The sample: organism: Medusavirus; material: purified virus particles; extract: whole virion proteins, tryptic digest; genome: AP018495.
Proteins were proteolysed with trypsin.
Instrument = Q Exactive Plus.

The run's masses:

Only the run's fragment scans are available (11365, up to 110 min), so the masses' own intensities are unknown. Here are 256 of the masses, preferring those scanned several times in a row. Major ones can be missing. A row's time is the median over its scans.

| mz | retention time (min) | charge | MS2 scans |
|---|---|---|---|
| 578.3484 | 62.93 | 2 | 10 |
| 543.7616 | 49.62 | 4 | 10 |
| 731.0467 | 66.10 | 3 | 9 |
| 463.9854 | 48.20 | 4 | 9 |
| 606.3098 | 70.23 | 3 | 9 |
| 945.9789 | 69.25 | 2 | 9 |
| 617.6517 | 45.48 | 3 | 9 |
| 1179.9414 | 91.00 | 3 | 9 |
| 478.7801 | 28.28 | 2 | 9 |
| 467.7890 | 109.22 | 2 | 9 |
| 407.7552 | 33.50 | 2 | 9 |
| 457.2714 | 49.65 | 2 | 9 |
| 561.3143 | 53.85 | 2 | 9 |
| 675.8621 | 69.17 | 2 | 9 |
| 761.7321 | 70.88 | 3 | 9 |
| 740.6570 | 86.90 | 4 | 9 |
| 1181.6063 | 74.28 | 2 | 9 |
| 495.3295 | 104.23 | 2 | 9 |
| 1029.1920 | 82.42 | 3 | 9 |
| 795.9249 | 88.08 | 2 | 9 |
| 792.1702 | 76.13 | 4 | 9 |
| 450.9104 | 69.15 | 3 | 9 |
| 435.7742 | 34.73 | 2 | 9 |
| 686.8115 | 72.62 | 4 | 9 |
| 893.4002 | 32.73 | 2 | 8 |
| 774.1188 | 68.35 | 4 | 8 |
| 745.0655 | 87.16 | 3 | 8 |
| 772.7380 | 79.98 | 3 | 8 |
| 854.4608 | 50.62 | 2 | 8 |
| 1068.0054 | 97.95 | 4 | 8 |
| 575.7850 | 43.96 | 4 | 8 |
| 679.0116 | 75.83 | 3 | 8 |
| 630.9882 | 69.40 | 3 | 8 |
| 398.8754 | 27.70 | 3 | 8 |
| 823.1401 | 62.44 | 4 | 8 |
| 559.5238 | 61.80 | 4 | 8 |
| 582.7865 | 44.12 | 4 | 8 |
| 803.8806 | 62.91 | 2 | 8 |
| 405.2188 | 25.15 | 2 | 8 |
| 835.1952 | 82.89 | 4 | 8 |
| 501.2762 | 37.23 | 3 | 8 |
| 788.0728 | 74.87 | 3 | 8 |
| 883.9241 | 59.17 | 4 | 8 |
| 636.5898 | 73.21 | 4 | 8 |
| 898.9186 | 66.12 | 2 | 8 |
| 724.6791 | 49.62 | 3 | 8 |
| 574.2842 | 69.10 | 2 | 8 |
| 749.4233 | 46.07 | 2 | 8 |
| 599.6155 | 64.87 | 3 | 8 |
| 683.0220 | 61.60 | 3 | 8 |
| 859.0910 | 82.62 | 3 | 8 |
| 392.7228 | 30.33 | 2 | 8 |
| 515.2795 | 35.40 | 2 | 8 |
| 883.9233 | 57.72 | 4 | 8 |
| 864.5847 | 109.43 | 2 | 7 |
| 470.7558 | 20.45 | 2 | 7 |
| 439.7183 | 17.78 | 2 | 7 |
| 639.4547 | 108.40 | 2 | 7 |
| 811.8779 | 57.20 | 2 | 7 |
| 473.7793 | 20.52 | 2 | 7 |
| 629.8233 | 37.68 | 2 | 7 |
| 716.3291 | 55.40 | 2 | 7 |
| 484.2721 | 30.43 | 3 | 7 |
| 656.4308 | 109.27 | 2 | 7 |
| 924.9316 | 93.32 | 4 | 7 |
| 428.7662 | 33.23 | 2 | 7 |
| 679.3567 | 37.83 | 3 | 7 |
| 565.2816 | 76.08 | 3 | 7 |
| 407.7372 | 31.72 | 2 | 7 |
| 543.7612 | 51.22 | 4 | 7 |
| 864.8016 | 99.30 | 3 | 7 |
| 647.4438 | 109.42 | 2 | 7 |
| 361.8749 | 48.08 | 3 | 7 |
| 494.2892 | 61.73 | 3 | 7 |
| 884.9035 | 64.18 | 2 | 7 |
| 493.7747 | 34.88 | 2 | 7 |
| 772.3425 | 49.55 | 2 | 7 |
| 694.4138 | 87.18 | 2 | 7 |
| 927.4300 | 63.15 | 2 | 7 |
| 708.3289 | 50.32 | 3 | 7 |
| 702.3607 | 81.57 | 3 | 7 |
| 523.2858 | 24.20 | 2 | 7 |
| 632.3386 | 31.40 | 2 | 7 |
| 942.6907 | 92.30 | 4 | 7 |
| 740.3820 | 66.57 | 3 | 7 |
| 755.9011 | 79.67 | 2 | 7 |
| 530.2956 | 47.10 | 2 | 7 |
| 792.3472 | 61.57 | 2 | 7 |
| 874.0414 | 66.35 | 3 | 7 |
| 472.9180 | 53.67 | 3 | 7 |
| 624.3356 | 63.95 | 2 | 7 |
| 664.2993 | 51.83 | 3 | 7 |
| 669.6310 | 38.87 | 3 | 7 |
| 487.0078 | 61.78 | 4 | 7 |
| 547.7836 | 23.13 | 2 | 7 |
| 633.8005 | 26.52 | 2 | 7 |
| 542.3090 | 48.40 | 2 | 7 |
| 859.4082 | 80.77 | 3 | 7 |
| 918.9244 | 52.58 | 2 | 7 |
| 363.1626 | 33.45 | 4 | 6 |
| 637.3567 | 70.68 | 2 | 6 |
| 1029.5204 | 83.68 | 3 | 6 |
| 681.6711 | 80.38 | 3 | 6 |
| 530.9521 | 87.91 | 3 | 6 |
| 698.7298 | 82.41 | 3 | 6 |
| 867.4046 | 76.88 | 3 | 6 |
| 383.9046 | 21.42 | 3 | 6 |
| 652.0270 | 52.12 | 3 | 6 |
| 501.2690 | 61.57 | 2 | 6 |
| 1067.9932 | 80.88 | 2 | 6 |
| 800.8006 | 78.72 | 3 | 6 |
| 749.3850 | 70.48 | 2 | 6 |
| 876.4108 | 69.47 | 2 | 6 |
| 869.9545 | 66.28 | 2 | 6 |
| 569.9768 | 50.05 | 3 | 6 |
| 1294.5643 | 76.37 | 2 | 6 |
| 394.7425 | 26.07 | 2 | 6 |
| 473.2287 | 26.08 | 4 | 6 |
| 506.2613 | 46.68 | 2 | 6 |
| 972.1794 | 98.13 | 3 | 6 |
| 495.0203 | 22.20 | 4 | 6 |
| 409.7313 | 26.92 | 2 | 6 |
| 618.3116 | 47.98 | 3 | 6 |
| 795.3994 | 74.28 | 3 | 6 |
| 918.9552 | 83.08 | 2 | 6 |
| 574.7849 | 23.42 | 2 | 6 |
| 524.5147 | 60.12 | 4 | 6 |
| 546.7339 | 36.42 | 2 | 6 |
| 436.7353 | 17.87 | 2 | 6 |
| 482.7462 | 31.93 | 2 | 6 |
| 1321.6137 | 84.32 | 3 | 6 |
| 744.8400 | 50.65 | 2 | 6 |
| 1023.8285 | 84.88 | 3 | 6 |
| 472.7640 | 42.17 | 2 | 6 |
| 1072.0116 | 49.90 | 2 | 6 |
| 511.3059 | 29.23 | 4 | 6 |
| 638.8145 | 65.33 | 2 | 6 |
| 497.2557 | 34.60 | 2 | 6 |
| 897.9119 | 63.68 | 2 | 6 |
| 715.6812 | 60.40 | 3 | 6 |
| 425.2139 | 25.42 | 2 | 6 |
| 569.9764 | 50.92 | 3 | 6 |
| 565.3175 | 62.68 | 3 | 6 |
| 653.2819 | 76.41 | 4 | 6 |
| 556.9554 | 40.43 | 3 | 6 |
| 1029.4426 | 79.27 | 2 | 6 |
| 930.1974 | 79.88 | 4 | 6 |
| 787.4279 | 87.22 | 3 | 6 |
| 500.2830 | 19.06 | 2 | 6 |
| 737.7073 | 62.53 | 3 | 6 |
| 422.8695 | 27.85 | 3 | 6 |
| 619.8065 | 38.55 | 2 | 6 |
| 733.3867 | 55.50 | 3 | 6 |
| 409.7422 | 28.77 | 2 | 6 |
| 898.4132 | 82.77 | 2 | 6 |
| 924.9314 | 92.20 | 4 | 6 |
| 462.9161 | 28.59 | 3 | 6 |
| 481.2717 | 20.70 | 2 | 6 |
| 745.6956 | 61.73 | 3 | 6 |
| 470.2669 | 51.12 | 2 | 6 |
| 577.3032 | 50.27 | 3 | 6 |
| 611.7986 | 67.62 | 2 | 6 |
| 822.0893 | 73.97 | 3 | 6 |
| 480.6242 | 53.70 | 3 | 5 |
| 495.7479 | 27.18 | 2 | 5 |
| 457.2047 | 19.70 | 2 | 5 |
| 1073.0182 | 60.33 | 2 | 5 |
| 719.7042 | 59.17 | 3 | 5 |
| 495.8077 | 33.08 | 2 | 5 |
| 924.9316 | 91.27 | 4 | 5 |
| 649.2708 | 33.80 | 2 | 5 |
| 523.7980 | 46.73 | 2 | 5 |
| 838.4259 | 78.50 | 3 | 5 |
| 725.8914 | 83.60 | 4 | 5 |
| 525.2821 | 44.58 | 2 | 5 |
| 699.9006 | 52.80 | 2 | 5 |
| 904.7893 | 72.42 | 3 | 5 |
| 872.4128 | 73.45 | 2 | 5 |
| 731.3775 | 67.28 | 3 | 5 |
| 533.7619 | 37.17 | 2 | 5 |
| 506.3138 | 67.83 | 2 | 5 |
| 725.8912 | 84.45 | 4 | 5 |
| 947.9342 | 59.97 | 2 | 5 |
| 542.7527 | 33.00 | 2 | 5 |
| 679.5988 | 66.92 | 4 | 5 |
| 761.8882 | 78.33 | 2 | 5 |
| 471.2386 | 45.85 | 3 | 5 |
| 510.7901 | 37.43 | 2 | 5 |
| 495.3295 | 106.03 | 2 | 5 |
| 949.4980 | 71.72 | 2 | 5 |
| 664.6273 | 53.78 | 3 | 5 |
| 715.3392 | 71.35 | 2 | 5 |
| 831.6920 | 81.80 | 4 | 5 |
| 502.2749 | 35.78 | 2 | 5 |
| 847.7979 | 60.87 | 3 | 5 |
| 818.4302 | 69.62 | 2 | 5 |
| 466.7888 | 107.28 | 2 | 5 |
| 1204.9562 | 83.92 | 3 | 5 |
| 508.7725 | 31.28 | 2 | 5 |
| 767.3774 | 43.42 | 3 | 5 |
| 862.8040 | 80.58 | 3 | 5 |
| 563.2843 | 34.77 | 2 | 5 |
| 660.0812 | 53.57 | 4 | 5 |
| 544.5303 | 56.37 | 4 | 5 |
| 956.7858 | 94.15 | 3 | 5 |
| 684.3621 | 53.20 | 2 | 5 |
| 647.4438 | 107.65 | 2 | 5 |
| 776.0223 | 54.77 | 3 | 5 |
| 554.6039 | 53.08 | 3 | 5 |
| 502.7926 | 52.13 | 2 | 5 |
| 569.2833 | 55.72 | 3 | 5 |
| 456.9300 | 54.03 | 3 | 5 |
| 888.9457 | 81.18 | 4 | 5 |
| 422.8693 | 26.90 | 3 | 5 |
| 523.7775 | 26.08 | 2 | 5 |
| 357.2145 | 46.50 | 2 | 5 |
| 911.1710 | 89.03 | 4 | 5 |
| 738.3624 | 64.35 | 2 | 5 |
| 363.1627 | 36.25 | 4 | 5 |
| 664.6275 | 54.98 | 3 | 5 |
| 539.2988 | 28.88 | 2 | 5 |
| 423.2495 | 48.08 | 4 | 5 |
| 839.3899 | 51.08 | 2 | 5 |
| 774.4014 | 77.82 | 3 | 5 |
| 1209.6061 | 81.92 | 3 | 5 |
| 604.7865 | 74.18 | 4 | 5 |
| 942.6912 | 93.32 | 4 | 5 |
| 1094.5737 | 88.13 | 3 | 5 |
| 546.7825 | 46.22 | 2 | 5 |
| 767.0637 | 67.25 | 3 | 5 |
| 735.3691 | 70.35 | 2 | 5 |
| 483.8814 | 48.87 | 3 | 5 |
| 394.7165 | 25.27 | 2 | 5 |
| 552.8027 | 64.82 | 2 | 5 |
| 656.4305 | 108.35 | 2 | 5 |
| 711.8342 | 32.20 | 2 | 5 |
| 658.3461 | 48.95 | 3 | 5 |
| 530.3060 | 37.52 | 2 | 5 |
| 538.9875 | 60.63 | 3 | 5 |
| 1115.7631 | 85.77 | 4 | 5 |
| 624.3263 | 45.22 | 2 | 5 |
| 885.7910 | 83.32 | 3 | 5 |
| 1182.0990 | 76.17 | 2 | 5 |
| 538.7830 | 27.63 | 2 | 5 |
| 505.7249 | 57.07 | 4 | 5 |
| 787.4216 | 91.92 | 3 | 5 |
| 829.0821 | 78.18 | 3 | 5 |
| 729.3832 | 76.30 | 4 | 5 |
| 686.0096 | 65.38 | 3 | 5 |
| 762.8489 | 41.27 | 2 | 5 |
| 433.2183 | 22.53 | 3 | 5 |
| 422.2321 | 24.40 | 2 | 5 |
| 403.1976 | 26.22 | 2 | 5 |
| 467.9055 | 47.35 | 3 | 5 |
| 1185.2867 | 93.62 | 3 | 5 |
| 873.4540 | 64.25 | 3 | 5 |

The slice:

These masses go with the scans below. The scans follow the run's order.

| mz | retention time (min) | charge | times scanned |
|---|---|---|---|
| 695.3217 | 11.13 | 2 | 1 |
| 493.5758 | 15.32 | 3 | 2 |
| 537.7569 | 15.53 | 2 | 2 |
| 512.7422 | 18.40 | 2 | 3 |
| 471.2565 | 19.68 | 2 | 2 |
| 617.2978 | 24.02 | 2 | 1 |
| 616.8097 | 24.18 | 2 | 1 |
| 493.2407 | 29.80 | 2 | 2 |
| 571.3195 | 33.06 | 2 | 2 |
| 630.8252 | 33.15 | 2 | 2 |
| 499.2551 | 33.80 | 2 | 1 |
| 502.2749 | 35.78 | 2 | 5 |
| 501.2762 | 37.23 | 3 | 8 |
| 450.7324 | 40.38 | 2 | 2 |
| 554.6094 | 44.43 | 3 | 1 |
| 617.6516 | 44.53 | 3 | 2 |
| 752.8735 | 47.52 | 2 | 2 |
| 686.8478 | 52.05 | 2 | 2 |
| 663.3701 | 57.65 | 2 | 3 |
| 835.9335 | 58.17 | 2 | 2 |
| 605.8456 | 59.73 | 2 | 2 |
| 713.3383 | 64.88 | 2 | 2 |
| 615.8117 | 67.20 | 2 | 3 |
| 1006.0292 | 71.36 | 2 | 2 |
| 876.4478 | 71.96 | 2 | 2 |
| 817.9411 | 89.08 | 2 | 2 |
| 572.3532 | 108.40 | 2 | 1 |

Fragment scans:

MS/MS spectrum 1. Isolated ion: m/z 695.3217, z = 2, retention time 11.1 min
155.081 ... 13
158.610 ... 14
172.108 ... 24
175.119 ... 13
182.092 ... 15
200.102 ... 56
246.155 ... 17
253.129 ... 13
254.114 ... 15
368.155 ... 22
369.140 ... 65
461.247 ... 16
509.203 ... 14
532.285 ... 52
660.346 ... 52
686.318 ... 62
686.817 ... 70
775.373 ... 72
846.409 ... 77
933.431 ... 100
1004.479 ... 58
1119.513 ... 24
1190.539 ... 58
Matched peaks: y1 (175.119); y2 (246.155); y4 (461.247); y5 (532.285); y6 (660.346); y7 (775.373); y8 (846.409); y9 (933.431); y10 (1004.479); y11 (1119.513); y12 (1190.539); b2 (200.102); b2-H2O (182.092); b3-H2O (253.129); b3-NH3 (254.114); b4-H2O (368.155); b4-NH3 (369.140); a2 (172.108); parent-H2O²⁺ (686.318); parent-NH3²⁺ (686.817)
Peptide call: QAADASADQASQAR
How sure: 99%

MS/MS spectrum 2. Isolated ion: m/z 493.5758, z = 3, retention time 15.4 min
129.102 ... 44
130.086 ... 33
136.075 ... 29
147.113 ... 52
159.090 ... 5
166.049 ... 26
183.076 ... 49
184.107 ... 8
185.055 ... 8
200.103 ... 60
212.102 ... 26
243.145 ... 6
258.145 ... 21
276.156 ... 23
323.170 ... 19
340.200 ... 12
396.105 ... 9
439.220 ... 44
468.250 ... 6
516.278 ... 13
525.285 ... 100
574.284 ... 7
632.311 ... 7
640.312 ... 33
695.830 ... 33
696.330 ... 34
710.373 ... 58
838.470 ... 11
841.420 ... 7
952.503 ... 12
Matched peaks: y1 (147.113); y2 (276.156); y3 (439.220); y6 (710.373); y7 (838.470); y8 (952.503); y9²⁺ (525.285); y11²⁺ (640.312); b2 (200.103); y1-H2O (129.102); y1-NH3 (130.086); y2-H2O (258.145); y8-NH3²⁺ (468.250); y9-H2O²⁺ (516.278); y10-NH3²⁺ (574.284); y12-NH3²⁺ (695.830); b2-NH3 (183.076); int PN-CO (184.107); int PN (212.102); int NK (243.145); int PNK (340.200); Imm-Y (136.075); y12-NH3²⁺ iso1 (696.330)
Peptide call: AQDDPNKGTIYEK
How sure: 99%

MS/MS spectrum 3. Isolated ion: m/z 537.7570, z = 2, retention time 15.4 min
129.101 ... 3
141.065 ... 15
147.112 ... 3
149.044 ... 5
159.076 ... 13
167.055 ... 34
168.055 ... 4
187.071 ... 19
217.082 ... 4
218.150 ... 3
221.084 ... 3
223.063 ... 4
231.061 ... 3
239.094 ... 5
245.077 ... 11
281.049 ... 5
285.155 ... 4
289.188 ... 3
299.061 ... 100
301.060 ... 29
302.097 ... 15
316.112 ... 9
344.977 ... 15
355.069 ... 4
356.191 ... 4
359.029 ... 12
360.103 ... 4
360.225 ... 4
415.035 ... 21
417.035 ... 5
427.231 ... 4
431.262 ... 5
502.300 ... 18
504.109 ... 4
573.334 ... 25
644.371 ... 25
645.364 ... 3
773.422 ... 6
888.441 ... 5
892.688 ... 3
Matched peaks: y1 (147.112); y2 (218.150); y3 (289.188); y4 (360.225); y5 (431.262); y6 (502.300); y7 (573.334); y8 (644.371); y9 (773.422); y10 (888.441); b2 (187.071); b3 (302.097); y1-H2O (129.101); a2 (159.076); int AAAA (285.155); int DEA (316.112); int DDE (360.103)
Peptide call: ADDEAAAAAAAK
How sure: 99%

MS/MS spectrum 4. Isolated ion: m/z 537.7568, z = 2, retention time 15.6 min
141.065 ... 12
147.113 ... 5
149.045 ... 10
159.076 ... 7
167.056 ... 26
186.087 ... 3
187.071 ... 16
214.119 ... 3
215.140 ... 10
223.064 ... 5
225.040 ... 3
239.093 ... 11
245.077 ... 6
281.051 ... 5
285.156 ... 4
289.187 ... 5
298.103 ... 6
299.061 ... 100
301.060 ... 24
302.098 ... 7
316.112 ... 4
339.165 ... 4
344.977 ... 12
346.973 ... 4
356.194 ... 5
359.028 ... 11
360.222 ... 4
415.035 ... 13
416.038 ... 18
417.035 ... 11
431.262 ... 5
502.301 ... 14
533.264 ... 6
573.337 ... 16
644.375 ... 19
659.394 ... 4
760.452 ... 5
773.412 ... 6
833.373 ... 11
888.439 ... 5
The same precursor as scan 3 and at about the same time. Recurring here: scan 3's y3, y4, y5, y6, y7, y8, y9 and y10.
Matched peaks: y1 (147.113); y3 (289.187); y4 (360.222); y5 (431.262); y6 (502.301); y7 (573.337); y8 (644.375); y9 (773.412); y10 (888.439); b2 (187.071); b3 (302.098); a2 (159.076); int AAA (214.119); int AAAA (285.156); int DEA-H2O (298.103); int DEA (316.112)
Peptide call: ADDEAAAAAAAK
How sure: 99%

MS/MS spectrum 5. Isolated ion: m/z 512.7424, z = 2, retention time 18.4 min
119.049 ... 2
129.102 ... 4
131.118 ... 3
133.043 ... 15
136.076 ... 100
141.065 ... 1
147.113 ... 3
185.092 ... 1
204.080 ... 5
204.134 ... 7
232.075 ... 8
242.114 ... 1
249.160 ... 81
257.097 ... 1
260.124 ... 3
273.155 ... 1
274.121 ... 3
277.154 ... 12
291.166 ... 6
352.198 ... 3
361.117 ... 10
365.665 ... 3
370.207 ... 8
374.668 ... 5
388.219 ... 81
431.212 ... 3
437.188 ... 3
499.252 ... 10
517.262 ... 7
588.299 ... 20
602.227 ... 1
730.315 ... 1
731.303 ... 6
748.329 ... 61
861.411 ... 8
Matched peaks: y1 (147.113); y2 (204.134); y3 (291.166); y4 (388.219); y5 (517.262); y6 (588.299); y7 (748.329); y7²⁺ (374.668); y8 (861.411); y8²⁺ (431.212); b2 (277.154); b3 (437.188); y1-H2O (129.102); y3-H2O (273.155); y4-H2O (370.207); y5-H2O (499.252); y7-H2O (730.315); y7-NH3 (731.303); y7-H2O²⁺ (365.665); a2 (249.160); int PS (185.092); int C[Carbamidomethyl]A-CO (204.080); int C[Carbamidomethyl]A (232.075); int PSG (242.114); int LC[Carbamidomethyl] (274.121); int C[Carbamidomethyl]AE (361.117); Imm-C(cam) (133.043); Imm-Y (136.076)
Peptide call: YLC[Carbamidomethyl]AEPSGK
How sure: 99%

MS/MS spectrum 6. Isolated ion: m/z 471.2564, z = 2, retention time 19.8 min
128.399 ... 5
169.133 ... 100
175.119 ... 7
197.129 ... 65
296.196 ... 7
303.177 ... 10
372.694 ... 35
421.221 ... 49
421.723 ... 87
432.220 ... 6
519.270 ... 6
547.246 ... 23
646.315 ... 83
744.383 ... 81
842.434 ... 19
Matched peaks: y1 (175.119); y2 (303.177); y3 (432.220); y4 (547.246); y5 (646.315); y7 (842.434); y7²⁺ (421.723); b2 (197.129); b3 (296.196); a2 (169.133)
Peptide call: VPVVDEQR
How sure: 99%

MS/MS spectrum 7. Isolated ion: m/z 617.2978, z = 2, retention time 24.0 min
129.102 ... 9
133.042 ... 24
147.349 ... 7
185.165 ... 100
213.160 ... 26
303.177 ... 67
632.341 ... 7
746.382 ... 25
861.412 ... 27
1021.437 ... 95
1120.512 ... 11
Matched peaks: y2 (303.177); y5 (632.341); y6 (746.382); y7 (861.412); y8 (1021.437); y9 (1120.512); b2 (213.160); a2 (185.165); Imm-C(cam) (133.042)
Peptide call: IVC[Carbamidomethyl]DNTLDQR
How sure: 99%

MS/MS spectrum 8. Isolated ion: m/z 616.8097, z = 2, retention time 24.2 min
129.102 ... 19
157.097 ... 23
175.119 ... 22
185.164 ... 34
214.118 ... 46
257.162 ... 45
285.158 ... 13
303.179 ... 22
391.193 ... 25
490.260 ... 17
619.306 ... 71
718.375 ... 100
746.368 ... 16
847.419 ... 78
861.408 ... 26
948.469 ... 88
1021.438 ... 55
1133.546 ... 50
Matched peaks: y1 (175.119); y3 (391.193); y4 (490.260); y5 (619.306); y6 (718.375); y7 (847.419); y8 (948.469); y11 (1133.546); b2 (157.097); b3 (214.118); b4 (285.158); a2 (129.102); a4 (257.162)
Peptide call: VGGATEVEVSER
How sure: 99%

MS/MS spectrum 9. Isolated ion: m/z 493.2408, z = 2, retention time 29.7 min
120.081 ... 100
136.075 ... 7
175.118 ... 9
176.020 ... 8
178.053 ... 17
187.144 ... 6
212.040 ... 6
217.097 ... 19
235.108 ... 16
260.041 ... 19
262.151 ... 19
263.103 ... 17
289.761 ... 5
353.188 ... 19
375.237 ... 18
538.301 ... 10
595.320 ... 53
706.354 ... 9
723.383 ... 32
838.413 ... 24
Matched peaks: y1 (175.118); y2 (262.151); y3 (375.237); y4 (538.301); y5 (595.320); y6 (723.383); y7 (838.413); b2 (263.103); y6-NH3 (706.354); y6-H2O²⁺ (353.188); a2 (235.108); Imm-F (120.081); Imm-Y (136.075)
Peptide call: FDQGYISR
How sure: 99%

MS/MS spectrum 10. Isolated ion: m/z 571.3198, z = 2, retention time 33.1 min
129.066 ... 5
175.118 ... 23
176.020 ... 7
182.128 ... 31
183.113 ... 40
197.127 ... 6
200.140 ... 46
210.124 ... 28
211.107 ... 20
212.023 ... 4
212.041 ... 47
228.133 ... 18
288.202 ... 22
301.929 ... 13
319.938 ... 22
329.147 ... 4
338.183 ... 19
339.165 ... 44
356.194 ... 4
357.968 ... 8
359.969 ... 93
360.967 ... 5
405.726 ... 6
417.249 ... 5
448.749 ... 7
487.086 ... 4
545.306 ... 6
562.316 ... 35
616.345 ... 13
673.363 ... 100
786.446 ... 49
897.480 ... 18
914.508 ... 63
Matched peaks: y1 (175.118); y2 (288.202); y3 (417.249); y4 (545.306); y5 (616.345); y6 (673.363); y7 (786.446); y8 (914.508); b2 (228.133); b3 (356.194); y8-NH3 (897.480); y8-H2O²⁺ (448.749); b2-H2O (210.124); b2-NH3 (211.107); b3-H2O (338.183); b3-NH3 (339.165); a2 (200.140); parent-H2O²⁺ (562.316); int GA (129.066); int AQE (329.147)
Peptide call: QVQLGAQEIR
How sure: 99%

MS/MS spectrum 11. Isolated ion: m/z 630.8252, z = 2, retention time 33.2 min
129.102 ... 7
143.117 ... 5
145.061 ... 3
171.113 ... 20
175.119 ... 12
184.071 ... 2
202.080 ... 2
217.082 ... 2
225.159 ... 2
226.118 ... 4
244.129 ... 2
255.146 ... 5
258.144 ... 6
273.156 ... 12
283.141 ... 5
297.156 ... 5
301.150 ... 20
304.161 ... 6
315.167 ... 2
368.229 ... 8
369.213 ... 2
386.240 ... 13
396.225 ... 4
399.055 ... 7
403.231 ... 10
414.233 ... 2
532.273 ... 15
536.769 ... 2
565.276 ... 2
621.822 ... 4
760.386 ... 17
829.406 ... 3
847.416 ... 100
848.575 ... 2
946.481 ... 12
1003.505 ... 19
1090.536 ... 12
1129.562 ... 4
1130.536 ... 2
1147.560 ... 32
Matched peaks: y1 (175.119); y2 (304.161); y3 (403.231); y4 (532.273); y6 (760.386); y7 (847.416); y8 (946.481); y9 (1003.505); y10 (1090.536); y11 (1147.560); b2 (171.113); b3 (258.144); b4 (315.167); b5 (414.233); y7-H2O (829.406); y10-H2O²⁺ (536.769); y11-NH3 (1130.536); y11-H2O²⁺ (565.276); b4-H2O (297.156); b5-H2O (396.225); a2 (143.117); a5 (386.240); parent-H2O²⁺ (621.822); int GS (145.061); int GSG-H2O (184.071); int GSG (202.080); int SE (217.082); int SGV-H2O (226.118); int SGV (244.129); int GSGV (301.150)
Peptide call: IGSGVSEVEVER
How sure: 99%

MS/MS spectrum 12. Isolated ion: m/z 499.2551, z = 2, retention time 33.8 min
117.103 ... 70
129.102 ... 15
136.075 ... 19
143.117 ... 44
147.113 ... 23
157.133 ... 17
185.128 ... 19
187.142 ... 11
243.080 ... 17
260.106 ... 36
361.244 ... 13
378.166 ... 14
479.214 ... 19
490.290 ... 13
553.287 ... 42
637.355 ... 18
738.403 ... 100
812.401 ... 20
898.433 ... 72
Matched peaks: y1 (147.113); y3 (361.244); y4 (490.290); y5 (637.355); y6 (738.403); y7 (898.433); b2 (260.106); y1-H2O (129.102); int TFE (378.166); int TFET (479.214)
Peptide call: VC[Carbamidomethyl]TFETIK
How sure: 99%

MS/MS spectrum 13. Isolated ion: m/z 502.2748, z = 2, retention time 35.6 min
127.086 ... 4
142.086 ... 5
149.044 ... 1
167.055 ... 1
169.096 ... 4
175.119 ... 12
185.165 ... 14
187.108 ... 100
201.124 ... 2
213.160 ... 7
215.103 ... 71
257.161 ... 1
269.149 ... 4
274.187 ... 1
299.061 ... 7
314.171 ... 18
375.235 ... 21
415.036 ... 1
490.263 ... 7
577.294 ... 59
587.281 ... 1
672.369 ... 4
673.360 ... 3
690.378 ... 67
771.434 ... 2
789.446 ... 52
Matched peaks: no ion series assigned
Peptide call: no reliable match

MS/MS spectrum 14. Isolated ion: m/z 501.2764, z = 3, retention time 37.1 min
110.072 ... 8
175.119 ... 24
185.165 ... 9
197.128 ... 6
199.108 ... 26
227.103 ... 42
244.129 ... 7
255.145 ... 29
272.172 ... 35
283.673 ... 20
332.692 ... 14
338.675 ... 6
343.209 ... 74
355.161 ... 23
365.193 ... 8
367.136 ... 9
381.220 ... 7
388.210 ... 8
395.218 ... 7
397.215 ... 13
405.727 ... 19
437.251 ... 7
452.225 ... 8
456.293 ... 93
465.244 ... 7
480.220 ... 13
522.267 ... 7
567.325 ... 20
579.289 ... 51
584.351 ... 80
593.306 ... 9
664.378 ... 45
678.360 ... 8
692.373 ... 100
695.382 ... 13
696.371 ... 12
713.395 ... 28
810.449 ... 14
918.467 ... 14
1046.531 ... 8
Matched peaks: y1 (175.119); y3 (343.209); y4 (456.293); y5 (584.351); b4 (567.325); b7 (918.467); b8 (1046.531); y11-H2O²⁺ (678.360)
Peptide call: KKYFYSTQLPAR
How sure: 80%

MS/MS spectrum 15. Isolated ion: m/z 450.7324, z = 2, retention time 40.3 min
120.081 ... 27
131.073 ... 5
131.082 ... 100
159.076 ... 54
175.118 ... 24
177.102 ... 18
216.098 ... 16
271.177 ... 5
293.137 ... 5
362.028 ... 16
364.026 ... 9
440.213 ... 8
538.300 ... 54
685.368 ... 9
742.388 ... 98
Matched peaks: y1 (175.118); y4 (538.300); y5 (685.368); y6 (742.388); b2 (159.076); b3 (216.098); y2-NH3 (271.177); a2 (131.082); Imm-F (120.081)
Peptide call: SAGFSYLR
How sure: 98%

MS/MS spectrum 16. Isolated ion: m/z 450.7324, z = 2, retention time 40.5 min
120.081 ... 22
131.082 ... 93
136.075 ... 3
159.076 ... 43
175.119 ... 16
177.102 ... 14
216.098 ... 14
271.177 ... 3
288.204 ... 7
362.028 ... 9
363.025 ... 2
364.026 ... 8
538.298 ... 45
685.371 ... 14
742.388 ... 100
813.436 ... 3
The same precursor as scan 15 and at about the same time. Shared peaks include that scan's b2, b3, y1, y4, y5 and y6.
Matched peaks: y1 (175.119); y2 (288.204); y4 (538.298); y5 (685.371); y6 (742.388); b2 (159.076); b3 (216.098); y2-NH3 (271.177); a2 (131.082); Imm-F (120.081); Imm-Y (136.075)
Peptide call: SAGFSYLR
How sure: 99%

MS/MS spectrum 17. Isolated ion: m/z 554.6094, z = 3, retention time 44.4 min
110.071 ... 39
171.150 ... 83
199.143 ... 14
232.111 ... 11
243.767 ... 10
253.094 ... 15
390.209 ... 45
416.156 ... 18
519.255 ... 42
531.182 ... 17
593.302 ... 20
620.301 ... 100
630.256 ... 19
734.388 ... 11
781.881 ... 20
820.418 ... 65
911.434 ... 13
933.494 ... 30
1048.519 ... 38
Matched peaks: y3 (390.209); y4 (519.255); y5 (620.301); y7 (820.418); y8 (933.494); y9 (1048.519); y10²⁺ (593.302); y13²⁺ (781.881); b2 (199.143); b8-H2O (911.434); a2 (171.150); int HD (253.094); int DYH (416.156); int DYHD (531.182); Imm-H (110.071)
Peptide call: VVDYHDISITENTR
How sure: 99%

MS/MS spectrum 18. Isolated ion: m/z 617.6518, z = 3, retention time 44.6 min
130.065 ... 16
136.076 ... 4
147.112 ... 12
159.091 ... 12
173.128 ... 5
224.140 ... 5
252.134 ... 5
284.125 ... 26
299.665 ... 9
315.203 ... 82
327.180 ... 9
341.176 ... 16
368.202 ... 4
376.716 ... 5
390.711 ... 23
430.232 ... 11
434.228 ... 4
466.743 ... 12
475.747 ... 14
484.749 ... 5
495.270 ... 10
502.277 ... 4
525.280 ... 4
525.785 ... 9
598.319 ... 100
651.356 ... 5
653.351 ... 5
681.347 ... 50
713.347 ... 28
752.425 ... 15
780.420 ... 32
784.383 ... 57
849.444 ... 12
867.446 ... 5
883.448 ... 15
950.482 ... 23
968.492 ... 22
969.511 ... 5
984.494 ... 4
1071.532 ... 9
Matched peaks: no ion series assigned
Peptide call: unassigned

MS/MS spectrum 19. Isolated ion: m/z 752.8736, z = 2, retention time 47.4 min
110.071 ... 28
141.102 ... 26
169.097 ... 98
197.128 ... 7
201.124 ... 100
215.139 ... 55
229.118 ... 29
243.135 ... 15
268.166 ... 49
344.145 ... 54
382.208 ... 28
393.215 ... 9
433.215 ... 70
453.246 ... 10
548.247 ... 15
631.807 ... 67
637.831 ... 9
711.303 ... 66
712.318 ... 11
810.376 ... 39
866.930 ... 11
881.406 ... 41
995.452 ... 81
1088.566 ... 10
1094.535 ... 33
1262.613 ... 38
Matched peaks: y4 (433.215); y5 (548.247); y6 (711.303); y7 (810.376); y8 (881.406); y9 (995.452); y10 (1094.535); y12 (1262.613); y12²⁺ (631.807); b2 (243.135); b4-H2O (393.215); a2 (215.139); int PA-CO (141.102); int PA (169.097); int PAV (268.166); int PAVN (382.208); int PAVNA (453.246)
Peptide call: EIPAVNAVYDGSNR
How sure: 99%

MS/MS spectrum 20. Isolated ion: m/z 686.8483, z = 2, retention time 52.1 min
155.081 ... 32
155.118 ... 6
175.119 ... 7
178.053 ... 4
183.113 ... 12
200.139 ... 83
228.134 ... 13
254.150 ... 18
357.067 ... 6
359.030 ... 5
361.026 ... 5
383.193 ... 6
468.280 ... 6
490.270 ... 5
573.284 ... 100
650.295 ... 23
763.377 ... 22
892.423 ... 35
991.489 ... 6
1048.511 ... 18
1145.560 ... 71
Matched peaks: y1 (175.119); y4 (490.270); y5 (650.295); y6 (763.377); y7 (892.423); y8 (991.489); y9 (1048.511); y10 (1145.560); y10²⁺ (573.284); b2 (228.134); a2 (200.139); int PG (155.081); int PGV (254.150); int PGVE (383.193)
Peptide call: NIPGVELC[Carbamidomethyl]SVER
How sure: 99%

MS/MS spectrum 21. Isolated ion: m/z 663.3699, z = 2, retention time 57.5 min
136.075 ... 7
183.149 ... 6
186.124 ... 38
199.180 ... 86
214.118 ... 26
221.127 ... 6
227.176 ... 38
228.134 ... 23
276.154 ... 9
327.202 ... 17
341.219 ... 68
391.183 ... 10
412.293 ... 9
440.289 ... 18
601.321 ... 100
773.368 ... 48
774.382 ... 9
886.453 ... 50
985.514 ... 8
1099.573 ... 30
Matched peaks: y2 (276.154); y3 (391.183); y5 (601.321); y7 (773.368); y8 (886.453); y9 (985.514); y10 (1099.573); b2 (227.176); b3 (341.219); b4 (440.289); a2 (199.180); a4 (412.293); int NV-CO (186.124); int NV (214.118); int IN (228.134); int INV (327.202)
Peptide call: IINVIGDPIDEK
How sure: 99%

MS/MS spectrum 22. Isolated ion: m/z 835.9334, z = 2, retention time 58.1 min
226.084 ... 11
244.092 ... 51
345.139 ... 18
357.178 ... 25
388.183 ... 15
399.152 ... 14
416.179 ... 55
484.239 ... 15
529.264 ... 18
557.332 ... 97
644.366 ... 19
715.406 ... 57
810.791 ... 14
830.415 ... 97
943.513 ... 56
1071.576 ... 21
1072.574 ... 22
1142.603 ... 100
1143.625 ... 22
Matched peaks: y5 (557.332); y6 (644.366); y7 (715.406); y9 (943.513); y10 (1071.576); y11 (1142.603); b4 (416.179); b5 (529.264); b4-NH3 (399.152); a4 (388.183); int NE-H2O (226.084); int NE (244.092); int TNE (345.139); int NEL (357.178); y10 iso1 (1072.574)
Peptide call: ATNELAQLDASPLAEK
How sure: 99%

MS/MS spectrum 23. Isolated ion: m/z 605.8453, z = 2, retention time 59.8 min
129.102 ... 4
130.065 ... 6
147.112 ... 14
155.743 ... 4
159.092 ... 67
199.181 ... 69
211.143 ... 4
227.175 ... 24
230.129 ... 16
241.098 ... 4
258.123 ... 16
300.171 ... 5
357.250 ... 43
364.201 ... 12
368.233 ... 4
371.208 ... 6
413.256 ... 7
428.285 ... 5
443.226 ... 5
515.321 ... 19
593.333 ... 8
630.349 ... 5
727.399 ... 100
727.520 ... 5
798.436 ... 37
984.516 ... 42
Matched peaks: y1 (147.112); y3 (357.250); y4 (428.285); y5 (515.321); y6 (630.349); y7 (727.399); y7²⁺ (364.201); y8 (798.436); y9 (984.516); b2 (227.175); b3 (413.256); y1-H2O (129.102); a2 (199.181); int PI (211.143); int WA-CO (230.129); int WA (258.123); int LW (300.171); int LWA (371.208); Imm-W (159.092)
Peptide call: ILWAPDSAPIK
How sure: 99%

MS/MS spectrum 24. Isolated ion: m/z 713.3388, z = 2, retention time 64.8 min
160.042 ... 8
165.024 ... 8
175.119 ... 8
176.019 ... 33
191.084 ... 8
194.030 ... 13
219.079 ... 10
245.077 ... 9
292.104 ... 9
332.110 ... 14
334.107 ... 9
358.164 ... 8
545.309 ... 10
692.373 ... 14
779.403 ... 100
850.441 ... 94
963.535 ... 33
Matched peaks: y1 (175.119); y4 (545.309); y5 (692.373); y6 (779.403); y7 (850.441); b2 (219.079); b3 (334.107); a2 (191.084); int DE (245.077); int SDE (332.110); int DEL (358.164)
Peptide call: MSDELASFEQLR
How sure: 99%

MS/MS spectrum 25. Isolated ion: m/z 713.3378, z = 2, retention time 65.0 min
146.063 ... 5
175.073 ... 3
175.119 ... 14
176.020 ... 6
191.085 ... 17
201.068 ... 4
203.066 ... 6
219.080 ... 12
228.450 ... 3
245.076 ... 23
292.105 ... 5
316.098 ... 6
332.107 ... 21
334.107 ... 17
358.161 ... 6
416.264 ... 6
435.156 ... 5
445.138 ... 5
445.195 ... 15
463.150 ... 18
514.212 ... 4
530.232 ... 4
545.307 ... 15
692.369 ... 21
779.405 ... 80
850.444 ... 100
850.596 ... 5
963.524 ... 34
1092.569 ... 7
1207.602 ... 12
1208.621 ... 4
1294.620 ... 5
Same precursor as scan 24 and at about the same time. Recurring here: that scan's b2, b3, y1, y4, y5, y6 and y7.
Matched peaks: y1 (175.119); y3 (416.264); y4 (545.307); y5 (692.369); y6 (779.405); y7 (850.444); y8 (963.524); y9 (1092.569); y10 (1207.602); y11 (1294.620); b2 (219.080); b3 (334.107); b4 (463.150); b2-H2O (201.068); b3-H2O (316.098); b4-H2O (445.138); a2 (191.085); a4 (435.156); int SD-CO (175.073); int SD (203.066); int DE (245.076); int SDE (332.107); int DEL (358.161); int SDEL (445.195)
Peptide call: MSDELASFEQLR
How sure: 99%

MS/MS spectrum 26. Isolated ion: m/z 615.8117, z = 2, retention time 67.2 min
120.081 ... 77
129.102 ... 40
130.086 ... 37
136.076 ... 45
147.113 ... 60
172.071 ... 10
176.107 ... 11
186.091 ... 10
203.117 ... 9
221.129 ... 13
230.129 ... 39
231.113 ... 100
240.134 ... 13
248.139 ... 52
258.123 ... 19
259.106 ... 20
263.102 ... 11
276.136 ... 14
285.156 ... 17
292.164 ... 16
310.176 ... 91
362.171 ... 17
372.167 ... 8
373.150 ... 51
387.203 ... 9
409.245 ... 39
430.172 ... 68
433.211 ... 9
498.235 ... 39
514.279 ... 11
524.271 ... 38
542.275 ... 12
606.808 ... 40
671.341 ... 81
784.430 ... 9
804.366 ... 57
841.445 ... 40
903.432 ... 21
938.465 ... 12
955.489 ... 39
Matched peaks: y1 (147.113); y2 (310.176); y3 (409.245); y4 (524.271); y5 (671.341); y6 (784.430); y7 (841.445); y8 (955.489); b2 (276.136); y1-H2O (129.102); y1-NH3 (130.086); y2-H2O (292.164); y8-NH3 (938.465); b2-H2O (258.123); b2-NH3 (259.106); b3-H2O (372.167); b3-NH3 (373.150); b4-NH3 (430.172); b5-H2O (542.275); b7-H2O (804.366); b8-H2O (903.432); a2 (248.139); parent-H2O²⁺ (606.808); int NG (172.071); int FD (263.102); int NGL (285.156); int FDV (362.171); int GLFD (433.211); Imm-F (120.081); Imm-Y (136.076)
Peptide call: QFNGLFDVYK
How sure: 99%

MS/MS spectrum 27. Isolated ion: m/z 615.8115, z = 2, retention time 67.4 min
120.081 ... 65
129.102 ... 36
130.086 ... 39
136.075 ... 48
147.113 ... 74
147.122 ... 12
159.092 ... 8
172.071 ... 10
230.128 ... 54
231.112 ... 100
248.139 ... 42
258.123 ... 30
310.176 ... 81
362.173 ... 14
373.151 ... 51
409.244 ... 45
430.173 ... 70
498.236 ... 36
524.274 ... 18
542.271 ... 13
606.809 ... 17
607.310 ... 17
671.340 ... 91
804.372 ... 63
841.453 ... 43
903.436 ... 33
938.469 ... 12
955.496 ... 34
The same precursor as scan 26 and at about the same time. Shared peaks include scan 26's y1, y2, y3, y4, y5, y7 and y8.
Matched peaks: y1 (147.113); y2 (310.176); y3 (409.244); y4 (524.274); y5 (671.340); y7 (841.453); y8 (955.496); y1-H2O (129.102); y1-NH3 (130.086); y8-NH3 (938.469); b2-H2O (258.123); b3-NH3 (373.151); b4-NH3 (430.173); b5-H2O (542.271); b7-H2O (804.372); b8-H2O (903.436); a2 (248.139); parent-H2O²⁺ (606.809); parent-NH3²⁺ (607.310); int NG (172.071); int FDV (362.173); Imm-F (120.081); Imm-Y (136.075)
Peptide call: QFNGLFDVYK
How sure: 99%

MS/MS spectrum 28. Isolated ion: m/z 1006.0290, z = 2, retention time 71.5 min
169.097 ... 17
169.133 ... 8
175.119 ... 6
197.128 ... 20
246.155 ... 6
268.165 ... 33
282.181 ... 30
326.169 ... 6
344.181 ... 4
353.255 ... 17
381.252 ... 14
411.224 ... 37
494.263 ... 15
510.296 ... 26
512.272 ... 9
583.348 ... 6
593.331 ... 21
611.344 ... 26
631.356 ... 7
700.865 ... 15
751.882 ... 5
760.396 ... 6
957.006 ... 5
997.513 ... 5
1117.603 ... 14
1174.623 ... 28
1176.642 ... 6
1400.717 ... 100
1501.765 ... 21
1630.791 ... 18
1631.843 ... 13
Matched peaks: y1 (175.119); y2 (246.155); y6 (631.356); y7 (760.396); y10 (1117.603); y11 (1174.623); y13 (1400.717); y13²⁺ (700.865); y14 (1501.765); y15 (1630.791); b2 (197.128); b3 (268.165); b4 (381.252); b5 (510.296); b6 (611.344); b6-H2O (593.331); a2 (169.133); a4 (353.255); a6 (583.348); parent-NH3²⁺ (997.513); int PA (169.097); int PAL (282.181); int LET-H2O (326.169); int LET (344.181); int PALE (411.224); int PEGPL (494.263); int PALET (512.272)
Peptide call: VPALETPEGPLFESNAIAR
How sure: 99%

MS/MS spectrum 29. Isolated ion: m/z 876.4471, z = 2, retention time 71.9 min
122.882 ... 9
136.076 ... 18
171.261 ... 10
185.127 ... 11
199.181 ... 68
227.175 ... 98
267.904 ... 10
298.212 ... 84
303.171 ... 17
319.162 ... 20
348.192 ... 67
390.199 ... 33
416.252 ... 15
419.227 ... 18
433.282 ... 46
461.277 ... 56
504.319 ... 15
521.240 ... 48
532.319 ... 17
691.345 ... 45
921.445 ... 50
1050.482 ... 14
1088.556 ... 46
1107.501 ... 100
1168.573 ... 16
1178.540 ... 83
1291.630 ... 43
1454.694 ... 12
Matched peaks: y3 (319.162); y4 (390.199); y5 (521.240); y7 (691.345); y9 (921.445); y10 (1050.482); y11 (1107.501); y12 (1178.540); y13 (1291.630); y14 (1454.694); b2 (227.175); b3 (298.212); b4 (461.277); a2 (199.181); a4 (433.282); int LA (185.127); int LAY (348.192); int AYLA (419.227); Imm-Y (136.076)
Peptide call: ILAYLAGETEGIMAGDK
How sure: 99%

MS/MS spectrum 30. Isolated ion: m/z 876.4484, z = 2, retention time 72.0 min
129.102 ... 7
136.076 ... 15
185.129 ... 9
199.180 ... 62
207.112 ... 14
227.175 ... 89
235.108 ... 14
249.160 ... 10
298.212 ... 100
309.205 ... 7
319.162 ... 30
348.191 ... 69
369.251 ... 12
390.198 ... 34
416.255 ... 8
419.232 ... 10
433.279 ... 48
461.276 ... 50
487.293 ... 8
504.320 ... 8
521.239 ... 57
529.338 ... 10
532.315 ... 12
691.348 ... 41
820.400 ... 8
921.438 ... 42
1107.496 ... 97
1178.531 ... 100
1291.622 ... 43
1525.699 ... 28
The same precursor as scan 29 and at about the same time. Recurring here: scan 29's y3, y4, y5, y7, y9, y11, y12 and y13.
Matched peaks: y3 (319.162); y4 (390.198); y5 (521.239); y7 (691.348); y9 (921.438); y11 (1107.496); y12 (1178.531); y13 (1291.622); y15 (1525.699); b2 (227.175); b3 (298.212); b4 (461.276); y1-H2O (129.102); a2 (199.180); a4 (433.279); int LA (185.129); int AY-CO (207.112); int AY (235.108); int LAY (348.191); int AYLA (419.232); Imm-Y (136.076)
Peptide call: ILAYLAGETEGIMAGDK
How sure: 99%

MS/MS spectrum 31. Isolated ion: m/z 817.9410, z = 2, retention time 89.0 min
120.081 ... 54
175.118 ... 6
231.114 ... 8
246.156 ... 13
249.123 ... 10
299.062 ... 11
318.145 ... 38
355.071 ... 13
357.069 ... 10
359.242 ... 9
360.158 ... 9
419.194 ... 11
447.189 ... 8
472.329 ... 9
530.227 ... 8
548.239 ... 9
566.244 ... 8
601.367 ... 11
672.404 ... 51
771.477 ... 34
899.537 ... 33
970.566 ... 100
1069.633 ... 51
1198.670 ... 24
Matched peaks: y1 (175.118); y2 (246.156); y3 (359.242); y4 (472.329); y5 (601.367); y6 (672.404); y7 (771.477); y8 (899.537); y9 (970.566); y10 (1069.633); y11 (1198.670); b5 (566.244); b3-H2O (318.145); b4-H2O (419.194); b5-H2O (548.239); int FT-H2O (231.114); int FT (249.123); Imm-F (120.081)
Peptide call: TSFTEVAQVAELIAR
How sure: 99%

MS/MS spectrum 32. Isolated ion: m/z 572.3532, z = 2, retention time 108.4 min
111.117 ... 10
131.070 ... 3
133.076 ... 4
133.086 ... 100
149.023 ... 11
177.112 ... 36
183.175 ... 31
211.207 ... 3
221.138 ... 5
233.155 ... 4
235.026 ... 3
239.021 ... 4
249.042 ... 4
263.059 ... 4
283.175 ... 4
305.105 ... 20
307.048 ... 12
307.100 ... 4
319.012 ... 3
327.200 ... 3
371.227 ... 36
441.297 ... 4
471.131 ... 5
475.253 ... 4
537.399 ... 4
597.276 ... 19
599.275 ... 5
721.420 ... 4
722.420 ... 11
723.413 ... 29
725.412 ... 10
Matched peaks: no ion series assigned
Peptide call: unknown

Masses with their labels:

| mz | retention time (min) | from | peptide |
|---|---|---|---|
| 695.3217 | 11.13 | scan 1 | QAADASADQASQAR |
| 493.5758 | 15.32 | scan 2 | AQDDPNKGTIYEK |
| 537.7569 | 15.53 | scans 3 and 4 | ADDEAAAAAAAK |
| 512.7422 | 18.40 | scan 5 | YLC[Carbamidomethyl]AEPSGK |
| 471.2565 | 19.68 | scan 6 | VPVVDEQR |
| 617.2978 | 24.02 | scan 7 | IVC[Carbamidomethyl]DNTLDQR |
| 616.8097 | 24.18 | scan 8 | VGGATEVEVSER |
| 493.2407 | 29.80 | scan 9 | FDQGYISR |
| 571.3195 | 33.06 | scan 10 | QVQLGAQEIR |
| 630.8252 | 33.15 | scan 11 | IGSGVSEVEVER |
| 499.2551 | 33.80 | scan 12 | VC[Carbamidomethyl]TFETIK |
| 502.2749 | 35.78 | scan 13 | unassigned |
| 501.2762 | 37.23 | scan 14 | KKYFYSTQLPAR (uncertain) |
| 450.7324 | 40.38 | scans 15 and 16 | SAGFSYLR |
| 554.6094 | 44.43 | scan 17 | VVDYHDISITENTR |
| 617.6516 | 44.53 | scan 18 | unassigned |
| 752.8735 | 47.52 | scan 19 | EIPAVNAVYDGSNR |
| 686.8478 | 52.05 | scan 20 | NIPGVELC[Carbamidomethyl]SVER |
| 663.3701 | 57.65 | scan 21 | IINVIGDPIDEK |
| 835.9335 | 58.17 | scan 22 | ATNELAQLDASPLAEK |
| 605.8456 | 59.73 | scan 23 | ILWAPDSAPIK |
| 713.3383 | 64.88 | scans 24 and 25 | MSDELASFEQLR |
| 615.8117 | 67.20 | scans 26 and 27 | QFNGLFDVYK |
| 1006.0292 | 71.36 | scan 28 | VPALETPEGPLFESNAIAR |
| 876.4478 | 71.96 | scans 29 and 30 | ILAYLAGETEGIMAGDK |
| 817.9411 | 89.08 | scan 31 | TSFTEVAQVAELIAR |
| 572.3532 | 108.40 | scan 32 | unassigned |